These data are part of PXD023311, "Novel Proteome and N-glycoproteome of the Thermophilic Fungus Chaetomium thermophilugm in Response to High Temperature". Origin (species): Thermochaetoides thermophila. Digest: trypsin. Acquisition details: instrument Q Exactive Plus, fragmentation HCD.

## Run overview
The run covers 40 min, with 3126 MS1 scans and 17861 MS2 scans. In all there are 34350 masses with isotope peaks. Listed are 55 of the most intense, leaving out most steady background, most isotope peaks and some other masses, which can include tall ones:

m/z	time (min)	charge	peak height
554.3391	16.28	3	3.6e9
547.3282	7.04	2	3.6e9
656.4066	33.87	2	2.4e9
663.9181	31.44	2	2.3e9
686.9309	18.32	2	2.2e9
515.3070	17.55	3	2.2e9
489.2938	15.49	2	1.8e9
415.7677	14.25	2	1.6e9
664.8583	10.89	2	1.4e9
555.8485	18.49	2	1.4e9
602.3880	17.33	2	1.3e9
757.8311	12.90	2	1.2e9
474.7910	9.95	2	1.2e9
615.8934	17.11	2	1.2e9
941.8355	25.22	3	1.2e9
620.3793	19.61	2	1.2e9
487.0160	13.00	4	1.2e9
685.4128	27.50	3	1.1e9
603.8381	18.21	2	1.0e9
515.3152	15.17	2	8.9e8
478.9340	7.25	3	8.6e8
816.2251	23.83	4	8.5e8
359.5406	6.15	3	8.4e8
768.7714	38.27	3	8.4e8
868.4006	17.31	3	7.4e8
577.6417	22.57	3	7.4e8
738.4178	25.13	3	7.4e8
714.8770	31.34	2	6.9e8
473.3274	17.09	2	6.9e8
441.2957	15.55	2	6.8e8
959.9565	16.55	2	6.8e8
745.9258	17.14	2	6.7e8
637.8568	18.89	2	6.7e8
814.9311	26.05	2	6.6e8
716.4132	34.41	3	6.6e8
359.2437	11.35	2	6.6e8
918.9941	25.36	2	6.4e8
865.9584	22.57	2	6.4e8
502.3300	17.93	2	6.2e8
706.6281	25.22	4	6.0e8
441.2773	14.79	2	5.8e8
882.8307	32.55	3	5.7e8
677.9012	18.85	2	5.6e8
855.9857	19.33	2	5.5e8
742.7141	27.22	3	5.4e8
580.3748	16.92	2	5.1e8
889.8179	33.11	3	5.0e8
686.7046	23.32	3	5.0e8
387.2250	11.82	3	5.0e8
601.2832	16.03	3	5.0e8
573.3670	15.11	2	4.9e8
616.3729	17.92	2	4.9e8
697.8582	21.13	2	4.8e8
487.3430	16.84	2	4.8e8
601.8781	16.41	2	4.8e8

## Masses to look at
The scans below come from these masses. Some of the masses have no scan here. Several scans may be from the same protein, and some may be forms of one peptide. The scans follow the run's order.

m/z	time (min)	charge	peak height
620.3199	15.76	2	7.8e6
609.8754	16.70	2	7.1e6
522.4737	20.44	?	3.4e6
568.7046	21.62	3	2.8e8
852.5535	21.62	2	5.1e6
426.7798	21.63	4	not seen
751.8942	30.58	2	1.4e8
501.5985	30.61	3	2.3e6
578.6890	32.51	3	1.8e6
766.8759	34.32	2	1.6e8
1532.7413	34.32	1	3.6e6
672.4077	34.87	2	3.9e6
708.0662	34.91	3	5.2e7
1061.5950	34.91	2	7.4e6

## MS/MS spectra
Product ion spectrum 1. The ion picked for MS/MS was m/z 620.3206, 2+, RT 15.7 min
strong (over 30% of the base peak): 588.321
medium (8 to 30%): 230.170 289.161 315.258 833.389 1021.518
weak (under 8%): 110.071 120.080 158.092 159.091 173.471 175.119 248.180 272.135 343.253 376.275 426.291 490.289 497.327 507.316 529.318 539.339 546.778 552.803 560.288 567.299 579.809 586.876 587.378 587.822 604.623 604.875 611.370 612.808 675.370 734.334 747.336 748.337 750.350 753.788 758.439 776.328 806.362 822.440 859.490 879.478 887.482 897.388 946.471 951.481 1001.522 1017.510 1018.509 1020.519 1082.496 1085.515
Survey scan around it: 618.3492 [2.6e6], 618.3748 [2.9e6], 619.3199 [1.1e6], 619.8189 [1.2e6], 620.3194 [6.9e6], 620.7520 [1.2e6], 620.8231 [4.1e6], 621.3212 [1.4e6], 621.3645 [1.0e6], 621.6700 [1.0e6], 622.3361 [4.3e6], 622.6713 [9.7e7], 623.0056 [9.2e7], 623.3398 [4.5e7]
What each peak is: imm(F) = 120.08; y1-NH3 = 158.09; y1 = 175.12; intact tag = 230.17; y2-NH3 = 272.14; y2 = 289.16; a1 = 315.26; b1 = 343.25; b2-CH4SO = 426.29; b2 = 490.29; b3-CH4SO = 497.33; precursor-CH4SO²⁺ = 588.32; b4-CH4SO = 611.37; b4 = 675.37; y6 = 750.35; b5-CH4SO = 758.44; b5 = 822.44; y7-CH4SO = 833.39; b6-CH4SO = 887.48; y7 = 897.39; b6 = 951.48; b7-CH4SO = 1001.52
Possible sequences:
1. [+229.1629]-IM[+15.9949]ANFENR (confidence 99%)

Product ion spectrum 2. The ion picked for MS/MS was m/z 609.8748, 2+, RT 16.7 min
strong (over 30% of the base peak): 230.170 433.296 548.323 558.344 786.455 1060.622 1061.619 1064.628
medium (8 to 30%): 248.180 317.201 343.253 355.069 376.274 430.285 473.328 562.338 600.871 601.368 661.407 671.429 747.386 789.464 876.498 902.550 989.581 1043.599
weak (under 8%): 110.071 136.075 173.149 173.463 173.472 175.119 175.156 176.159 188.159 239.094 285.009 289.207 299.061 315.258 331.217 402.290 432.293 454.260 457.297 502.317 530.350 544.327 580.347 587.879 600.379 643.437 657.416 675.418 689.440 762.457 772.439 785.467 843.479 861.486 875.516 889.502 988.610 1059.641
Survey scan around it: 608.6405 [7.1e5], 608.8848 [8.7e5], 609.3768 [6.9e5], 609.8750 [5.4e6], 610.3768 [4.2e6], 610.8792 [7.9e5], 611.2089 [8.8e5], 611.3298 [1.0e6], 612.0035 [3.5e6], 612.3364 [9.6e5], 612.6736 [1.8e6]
What each peak is: intact tag = 230.17; a1 = 289.21; b1 = 317.20; y1 = 376.27; a2 = 402.29; b2 = 430.29; y2 = 433.30; a3 = 530.35; y3 = 548.32; b3 = 558.34; precursor-H2O²⁺ = 600.87; precursor-NH3²⁺ = 601.37; a4 = 643.44; y4 = 661.41; b4 = 671.43; y5-NH3 = 772.44; b5 = 786.46; y5 = 789.46; b6 = 843.48; y6 = 902.55
Possible sequences:
1. [+229.1629]-SIQIDGK[+229.1629] (confidence 98%)

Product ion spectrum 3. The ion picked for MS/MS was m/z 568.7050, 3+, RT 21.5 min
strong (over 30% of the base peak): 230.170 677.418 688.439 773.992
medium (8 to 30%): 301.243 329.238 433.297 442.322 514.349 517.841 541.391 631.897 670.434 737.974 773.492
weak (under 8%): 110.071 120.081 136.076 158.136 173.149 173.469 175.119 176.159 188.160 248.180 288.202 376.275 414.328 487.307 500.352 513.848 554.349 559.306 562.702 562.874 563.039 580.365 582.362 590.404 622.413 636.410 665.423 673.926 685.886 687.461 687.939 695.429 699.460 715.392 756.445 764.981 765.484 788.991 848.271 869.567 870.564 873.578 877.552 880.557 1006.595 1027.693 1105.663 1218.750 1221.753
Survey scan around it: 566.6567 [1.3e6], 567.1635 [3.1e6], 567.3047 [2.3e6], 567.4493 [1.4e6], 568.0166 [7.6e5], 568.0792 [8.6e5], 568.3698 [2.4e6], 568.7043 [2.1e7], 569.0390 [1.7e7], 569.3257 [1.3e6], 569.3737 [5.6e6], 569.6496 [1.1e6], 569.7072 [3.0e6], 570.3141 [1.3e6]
What each peak is: imm(F) = 120.08; intact tag = 230.17; a1 = 301.24; b1 = 329.24; y1 = 376.28; a2 = 414.33; y2 = 433.30; b2 = 442.32; int. EK[+229.1629] = 487.31; b5²⁺ = 514.35; y5²⁺ = 517.84; b3 = 541.39; precursor-H2O³⁺ = 562.70; b6²⁺ = 562.87; precursor-H2O³⁺ isotope = 563.04; y3 = 580.37; y6²⁺ = 582.36; y7²⁺ = 631.90; b7²⁺ = 636.41; b4 = 670.43; y4 = 677.42; y8²⁺ = 688.44; int. IVEK[+229.1629] = 699.46; b5 = 1027.69
Possible sequences:
1. [+229.1629]-VIVEK[+229.1629]PFGK[+229.1629] (confidence 99%)

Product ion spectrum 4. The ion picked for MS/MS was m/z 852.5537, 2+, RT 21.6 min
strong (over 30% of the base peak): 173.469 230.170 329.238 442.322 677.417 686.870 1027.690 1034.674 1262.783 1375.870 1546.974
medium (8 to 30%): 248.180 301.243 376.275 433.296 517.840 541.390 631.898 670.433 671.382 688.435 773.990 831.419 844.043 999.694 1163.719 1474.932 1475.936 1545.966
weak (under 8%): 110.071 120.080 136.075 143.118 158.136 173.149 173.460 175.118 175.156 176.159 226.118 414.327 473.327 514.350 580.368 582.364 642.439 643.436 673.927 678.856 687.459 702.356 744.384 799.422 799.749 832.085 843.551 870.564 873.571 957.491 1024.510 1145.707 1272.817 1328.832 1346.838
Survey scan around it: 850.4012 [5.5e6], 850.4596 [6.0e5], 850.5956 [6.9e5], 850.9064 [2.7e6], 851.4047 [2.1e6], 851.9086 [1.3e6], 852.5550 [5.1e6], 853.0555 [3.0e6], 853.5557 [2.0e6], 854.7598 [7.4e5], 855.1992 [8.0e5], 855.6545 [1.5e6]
The same neutral mass as scan 3, in a different charge state and at about the same time. Shared peaks include that scan's y1, y2, y3, y4, y5²⁺, y6²⁺, y7²⁺ and y8²⁺.
What each peak is: imm(F) = 120.08; intact tag = 230.17; a1 = 301.24; b1 = 329.24; y1 = 376.28; a2 = 414.33; y2 = 433.30; b2 = 442.32; b5²⁺ = 514.35; y5²⁺ = 517.84; b3 = 541.39; y3 = 580.37; y6²⁺ = 582.36; y7²⁺ = 631.90; a4 = 642.44; b4 = 670.43; y4 = 677.42; y8²⁺ = 688.44; precursor-H2O²⁺ = 843.55; precursor-NH3²⁺ = 844.04; a5 = 999.69; b5 = 1027.69; y5 = 1034.67; y6-H2O = 1145.71; y6 = 1163.72; y7 = 1262.78; b8 = 1328.83; y8 = 1375.87
Possible sequences:
1. [+229.1629]-VIVEK[+229.1629]PFGK[+229.1629] (confidence 99%)

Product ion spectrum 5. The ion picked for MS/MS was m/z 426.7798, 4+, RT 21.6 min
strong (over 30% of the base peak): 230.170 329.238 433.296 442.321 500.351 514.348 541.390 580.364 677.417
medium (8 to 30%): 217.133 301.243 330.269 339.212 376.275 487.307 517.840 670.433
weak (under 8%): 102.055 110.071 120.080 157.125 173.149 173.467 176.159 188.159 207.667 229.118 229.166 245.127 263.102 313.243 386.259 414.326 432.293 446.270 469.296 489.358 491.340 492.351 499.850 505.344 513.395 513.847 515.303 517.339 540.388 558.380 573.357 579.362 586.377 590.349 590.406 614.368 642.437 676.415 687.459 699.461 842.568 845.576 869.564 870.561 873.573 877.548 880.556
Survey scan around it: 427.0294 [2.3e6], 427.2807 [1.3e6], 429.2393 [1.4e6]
Same neutral mass as scan 4, in a different charge state and at about the same time. Shared peaks include scan 4's b3, b4, b5²⁺, y1, y2, y3, y4 and y5²⁺.
What each peak is: imm(E) = 102.06; imm(F) = 120.08; int. PF-CO = 217.13; int. VE = 229.12; intact tag = 230.17; int. PF = 245.13; a1 = 301.24; b1 = 329.24; y4²⁺ = 339.21; y1 = 376.28; a2 = 414.33; y2 = 433.30; b2 = 442.32; int. EK[+229.1629]-H2O = 469.30; int. EK[+229.1629] = 487.31; b5-H2O²⁺ = 505.34; a3 = 513.40; b5²⁺ = 514.35; y5²⁺ = 517.84; b3 = 541.39; y6-H2O²⁺ = 573.36; y3 = 580.36; int. VEK[+229.1629] = 586.38; a4 = 642.44; b4 = 670.43; y4 = 677.42; int. IVEK[+229.1629] = 699.46
Possible sequences:
1. [+229.1629]-VIVEK[+229.1629]PFGK[+229.1629] (confidence 99%)

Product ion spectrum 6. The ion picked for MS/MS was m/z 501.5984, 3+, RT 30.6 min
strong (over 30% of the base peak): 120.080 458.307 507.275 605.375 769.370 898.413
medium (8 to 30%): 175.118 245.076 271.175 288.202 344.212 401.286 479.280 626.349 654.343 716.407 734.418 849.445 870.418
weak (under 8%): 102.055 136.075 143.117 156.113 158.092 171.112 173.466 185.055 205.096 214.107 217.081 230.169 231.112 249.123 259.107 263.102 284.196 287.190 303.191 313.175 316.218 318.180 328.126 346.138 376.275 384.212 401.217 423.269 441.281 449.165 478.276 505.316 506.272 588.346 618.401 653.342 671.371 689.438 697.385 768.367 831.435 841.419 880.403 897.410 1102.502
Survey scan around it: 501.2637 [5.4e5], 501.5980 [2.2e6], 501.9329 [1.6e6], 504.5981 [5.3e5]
What each peak is: imm(E) = 102.06; imm(F) = 120.08; imm(Y) = 136.08; int. GI-CO = 143.12; y1-NH3 = 158.09; int. GI = 171.11; y1 = 175.12; int. FG = 205.10; int. DE-CO = 217.08; intact tag = 230.17; int. DE = 245.08; int. FD = 263.10; y2-NH3 = 271.18; int. GII = 284.20; b1 = 287.19; y2 = 288.20; y5²⁺ = 303.19; a2 = 316.22; int. FGI = 318.18; b2 = 344.21; y3 = 401.29; y4-NH3 = 441.28; int. DEFG = 449.17; y4 = 458.31; a3 = 479.28; b3 = 507.28; y5-NH3 = 588.35; y5 = 605.38; a4 = 626.35; b4 = 654.34; y6-H2O = 716.41; y6 = 734.42; b5 = 769.37; y7-H2O = 831.44; y7 = 849.45; a6 = 870.42; b6-H2O = 880.40; b6 = 898.41; b8 = 1102.50
Possible sequences:
1. [+229.1629]-GGYFDEFGIIR (confidence 99%)

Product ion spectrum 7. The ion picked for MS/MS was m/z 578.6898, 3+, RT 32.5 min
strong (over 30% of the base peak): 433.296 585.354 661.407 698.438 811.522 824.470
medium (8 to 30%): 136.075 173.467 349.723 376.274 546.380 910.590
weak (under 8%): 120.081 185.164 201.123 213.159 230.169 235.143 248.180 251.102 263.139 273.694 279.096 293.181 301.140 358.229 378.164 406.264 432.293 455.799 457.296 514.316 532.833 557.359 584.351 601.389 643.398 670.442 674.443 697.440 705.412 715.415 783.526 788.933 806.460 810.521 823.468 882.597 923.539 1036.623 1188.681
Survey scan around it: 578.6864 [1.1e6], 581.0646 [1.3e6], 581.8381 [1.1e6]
What each peak is: imm(Y) = 136.08; int. LV-CO = 185.16; int. LV = 213.16; intact tag = 230.17; int. VY-CO = 235.14; int. YD-CO = 251.10; int. VY = 263.14; y3²⁺ = 273.69; int. YD = 279.10; b2 = 358.23; y1 = 376.27; int. VYD = 378.16; y2 = 433.30; b3 = 457.30; b4 = 514.32; y3 = 546.38; a5 = 557.36; b5 = 585.35; y4-H2O = 643.40; y4 = 661.41; a6 = 670.44; b6 = 698.44; a7 = 783.53; y5-H2O = 806.46; b7 = 811.52; y5 = 824.47; a8 = 882.60; b8 = 910.59; y6 = 923.54; y7 = 1036.62; b10 = 1188.68
Possible sequences:
1. [+229.1629]-GAVGALLVYDIGK[+229.1629] (confidence 99%)

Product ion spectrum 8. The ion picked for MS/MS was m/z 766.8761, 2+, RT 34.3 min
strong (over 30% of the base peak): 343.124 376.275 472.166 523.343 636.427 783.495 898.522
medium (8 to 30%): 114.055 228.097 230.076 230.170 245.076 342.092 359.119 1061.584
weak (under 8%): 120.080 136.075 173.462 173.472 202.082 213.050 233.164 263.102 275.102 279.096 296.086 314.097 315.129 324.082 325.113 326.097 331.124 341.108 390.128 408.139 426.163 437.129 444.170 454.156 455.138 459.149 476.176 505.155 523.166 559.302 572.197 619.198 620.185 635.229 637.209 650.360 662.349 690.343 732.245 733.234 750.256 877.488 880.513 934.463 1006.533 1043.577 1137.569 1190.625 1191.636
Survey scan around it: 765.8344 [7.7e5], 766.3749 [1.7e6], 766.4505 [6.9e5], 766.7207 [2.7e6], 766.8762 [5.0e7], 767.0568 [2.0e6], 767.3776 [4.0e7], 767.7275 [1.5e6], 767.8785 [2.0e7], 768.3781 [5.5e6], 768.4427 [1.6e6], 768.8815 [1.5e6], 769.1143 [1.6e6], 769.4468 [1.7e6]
What each peak is: b1 = 114.06; imm(F) = 120.08; imm(Y) = 136.08; int. ND-CO = 202.08; b2 = 228.10; int. ND = 230.08; intact tag = 230.17; int. DE = 245.08; int. DF = 263.10; int. YD = 279.10; a3 = 315.13; b3-H2O = 325.11; b3-NH3 = 326.10; int. NDE-H2O = 341.11; b3 = 343.12; int. NDE = 359.12; y1 = 376.28; int. DEY-H2O = 390.13; int. DEY = 408.14; int. YDF = 426.16; a4 = 444.17; b4-H2O = 454.16; b4-NH3 = 455.14; b4 = 472.17; int. DEYD = 523.17; y2 = 523.34; b5 = 635.23; y3 = 636.43; b6-H2O = 732.25; b6-NH3 = 733.23; b6 = 750.26; y4 = 783.50; y5-H2O = 880.51; y5 = 898.52; y6-H2O = 1043.58; y6 = 1061.58; y7 = 1190.63; y7 isotope = 1191.64
Possible sequences:
1. [+42.0106]-ANDEYDFLFK[+229.1629] (confidence 99%)
Probable co-eluting peptide: [+229.1629]-QSNMPFVQMENISQFLR [z=3] - b3 = 559.30; y5 = 650.36; b4 = 690.34; y7 = 877.49; b6 = 934.46; y8 = 1006.53; y9 = 1137.57

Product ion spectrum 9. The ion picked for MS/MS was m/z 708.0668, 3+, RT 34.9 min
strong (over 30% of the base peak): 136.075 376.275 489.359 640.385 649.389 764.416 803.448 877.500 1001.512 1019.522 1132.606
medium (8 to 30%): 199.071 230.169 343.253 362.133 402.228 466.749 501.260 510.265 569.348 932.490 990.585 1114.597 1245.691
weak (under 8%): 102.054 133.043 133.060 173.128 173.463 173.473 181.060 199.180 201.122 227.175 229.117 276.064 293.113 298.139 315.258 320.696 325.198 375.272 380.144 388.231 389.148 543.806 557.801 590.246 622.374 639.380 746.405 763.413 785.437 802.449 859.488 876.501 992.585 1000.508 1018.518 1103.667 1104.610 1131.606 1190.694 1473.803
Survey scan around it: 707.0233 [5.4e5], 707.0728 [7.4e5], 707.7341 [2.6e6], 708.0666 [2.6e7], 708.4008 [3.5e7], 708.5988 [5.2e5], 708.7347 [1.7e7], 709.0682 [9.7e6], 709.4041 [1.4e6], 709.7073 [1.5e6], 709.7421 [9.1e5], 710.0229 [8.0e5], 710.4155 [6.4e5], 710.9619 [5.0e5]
What each peak is: imm(E) = 102.05; imm(C(cam)) = 133.04; imm(Y) = 136.08; int. SL-CO = 173.13; int. LI-CO = 199.18; int. SL = 201.12; int. LI = 227.18; int. LD = 229.12; intact tag = 230.17; int. DC[+57.0215] = 276.06; int. YE = 293.11; int. PEA = 298.14; a1 = 315.26; y3²⁺ = 325.20; b1 = 343.25; int. YES-H2O = 362.13; y1 = 376.28; int. YES = 380.14; int. LDC[+57.0215] = 389.15; y2 = 489.36; b3 = 569.35; int. PEAYE = 590.25; b4-H2O = 622.37; b4 = 640.39; y3 = 649.39; y4-H2O = 746.41; y4 = 764.42; b5-H2O = 785.44; b5 = 803.45; y5-H2O = 859.49; y5 = 877.50; b6 = 932.49; y6 = 990.59; b7-H2O = 1001.51; b7 = 1019.52; y7 = 1103.67; a8 = 1104.61; b8-H2O = 1114.60; b8 = 1132.61; y8 = 1190.69; b9 = 1245.69; b11 = 1473.80
Possible sequences:
1. [+229.1629]-IPEAYESLILDC[+57.0215]LK[+229.1629] (confidence 99%)

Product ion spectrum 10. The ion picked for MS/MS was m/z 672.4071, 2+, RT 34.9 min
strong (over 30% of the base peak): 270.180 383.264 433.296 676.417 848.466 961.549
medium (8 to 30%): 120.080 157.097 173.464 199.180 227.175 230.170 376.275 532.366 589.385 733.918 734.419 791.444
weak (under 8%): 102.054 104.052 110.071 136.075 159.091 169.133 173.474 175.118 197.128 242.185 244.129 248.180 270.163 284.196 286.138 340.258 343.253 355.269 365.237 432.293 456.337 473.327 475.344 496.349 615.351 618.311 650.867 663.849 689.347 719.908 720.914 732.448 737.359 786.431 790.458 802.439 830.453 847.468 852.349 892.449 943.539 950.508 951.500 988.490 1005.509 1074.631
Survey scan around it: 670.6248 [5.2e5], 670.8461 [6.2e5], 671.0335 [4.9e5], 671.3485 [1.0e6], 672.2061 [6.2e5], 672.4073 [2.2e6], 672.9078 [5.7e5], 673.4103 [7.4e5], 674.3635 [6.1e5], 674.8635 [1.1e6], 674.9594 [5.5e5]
What each peak is: int. GV = 157.10; int. LI-CO = 199.18; int. LI = 227.18; intact tag = 230.17; a3 = 242.19; int. SGV = 244.13; b3 = 270.18; int. LIG = 284.20; int. IGD = 286.14; a4 = 355.27; y1 = 376.28; b4 = 383.26; y2 = 433.30; b5 = 496.35; y3 = 532.37; y4 = 589.39; y5 = 676.42; y6 = 791.44; y7-H2O = 830.45; y7 = 848.47; y8-H2O = 943.54; y8 = 961.55; y9 = 1074.63
Possible sequences:
1. AVVLIGDSGVGK[+229.1629] (confidence 99%)

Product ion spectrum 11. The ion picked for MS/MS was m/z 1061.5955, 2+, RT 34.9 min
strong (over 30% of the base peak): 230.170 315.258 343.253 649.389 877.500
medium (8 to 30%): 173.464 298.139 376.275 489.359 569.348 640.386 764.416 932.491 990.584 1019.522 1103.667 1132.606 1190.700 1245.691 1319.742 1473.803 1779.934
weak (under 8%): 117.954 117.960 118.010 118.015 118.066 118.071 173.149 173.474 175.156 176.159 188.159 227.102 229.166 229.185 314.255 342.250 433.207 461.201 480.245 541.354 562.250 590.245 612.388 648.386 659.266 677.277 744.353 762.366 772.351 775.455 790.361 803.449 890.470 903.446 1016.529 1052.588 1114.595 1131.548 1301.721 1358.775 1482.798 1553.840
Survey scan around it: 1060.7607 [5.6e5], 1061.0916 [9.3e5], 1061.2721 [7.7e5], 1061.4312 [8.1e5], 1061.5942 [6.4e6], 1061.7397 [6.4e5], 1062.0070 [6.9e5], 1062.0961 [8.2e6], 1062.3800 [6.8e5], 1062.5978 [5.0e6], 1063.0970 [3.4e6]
Same neutral mass as scan 9, at another charge and at about the same time. Recurring here: that scan's y1, y2, y3, y4, y5, y6, y7 and y8.
What each peak is: int. PE = 227.10; intact tag = 230.17; int. PEA = 298.14; a1 = 315.26; b1 = 343.25; y1 = 376.28; int. PEAY = 461.20; y2 = 489.36; a3 = 541.35; b3 = 569.35; int. PEAYE = 590.25; a4 = 612.39; b4 = 640.39; y3 = 649.39; int. PEAYES = 677.28; y4 = 764.42; a5 = 775.46; b5 = 803.45; y5 = 877.50; y13²⁺ = 890.47; b6 = 932.49; y6 = 990.58; b7 = 1019.52; precursor-H2O²⁺ = 1052.59; y7 = 1103.67; b8-H2O = 1114.60; b8 = 1132.61; y8 = 1190.70; b9 = 1245.69; y9-H2O = 1301.72; y9 = 1319.74; b10 = 1358.78; b11 = 1473.80; y10 = 1482.80; y11 = 1553.84; y13 = 1779.93
Possible sequences:
1. [+229.1629]-IPEAYESLILDC[+57.0215]LK[+229.1629] (confidence 99%)

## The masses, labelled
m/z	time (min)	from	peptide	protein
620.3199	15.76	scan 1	[+229.1629]-IM[+15.9949]ANFENR	Peroxisomal hydratase-dehydrogenase-epimerase (G0S3V4)
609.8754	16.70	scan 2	[+229.1629]-SIQIDGK[+229.1629]	Putative GTP-binding protein (G0RXZ2)
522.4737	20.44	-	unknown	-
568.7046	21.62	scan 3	[+229.1629]-VIVEK[+229.1629]PFGK[+229.1629]	Glucose-6-phosphate 1-dehydrogenase (G0SCL4)
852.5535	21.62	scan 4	[+229.1629]-VIVEK[+229.1629]PFGK[+229.1629]	Glucose-6-phosphate 1-dehydrogenase (G0SCL4)
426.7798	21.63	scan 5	[+229.1629]-VIVEK[+229.1629]PFGK[+229.1629]	Glucose-6-phosphate 1-dehydrogenase (G0SCL4)
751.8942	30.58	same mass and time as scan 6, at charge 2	[+229.1629]-GGYFDEFGIIR	Glucose-6-phosphate 1-dehydrogenase (G0SCL4)
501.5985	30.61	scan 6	[+229.1629]-GGYFDEFGIIR	Glucose-6-phosphate 1-dehydrogenase (G0SCL4)
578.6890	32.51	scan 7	[+229.1629]-GAVGALLVYDIGK[+229.1629]	Putative GTP-binding protein (G0RXZ2)
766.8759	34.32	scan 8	[+42.0106]-ANDEYDFLFK[+229.1629]	Putative GTP-binding protein (G0RXZ2)
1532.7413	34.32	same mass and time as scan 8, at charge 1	[+42.0106]-ANDEYDFLFK[+229.1629]	Putative GTP-binding protein (G0RXZ2)
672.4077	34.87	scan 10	AVVLIGDSGVGK[+229.1629]	Putative GTP-binding protein (G0RXZ2)
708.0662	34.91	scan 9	[+229.1629]-IPEAYESLILDC[+57.0215]LK[+229.1629]	Glucose-6-phosphate 1-dehydrogenase (G0SCL4)
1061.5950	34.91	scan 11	[+229.1629]-IPEAYESLILDC[+57.0215]LK[+229.1629]	Glucose-6-phosphate 1-dehydrogenase (G0SCL4)

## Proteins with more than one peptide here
- Scans 2, 7, 8 and 10: 4 peptides of Putative GTP-binding protein (CTHT_0004810, G0RXZ2, Chaetomium thermophilum). These scans cover residues 2-11, 23-34, 62-68 and 93-105 of its 224 residues.
- Scans 3, 4, 5, 6, 9 and 11: 3 peptides of Glucose-6-phosphate 1-dehydrogenase (CTHT_0057650, G0SCL4, Chaetomium thermophilum). These scans cover residues 154-162, 234-244 and 416-429 of its 576 residues.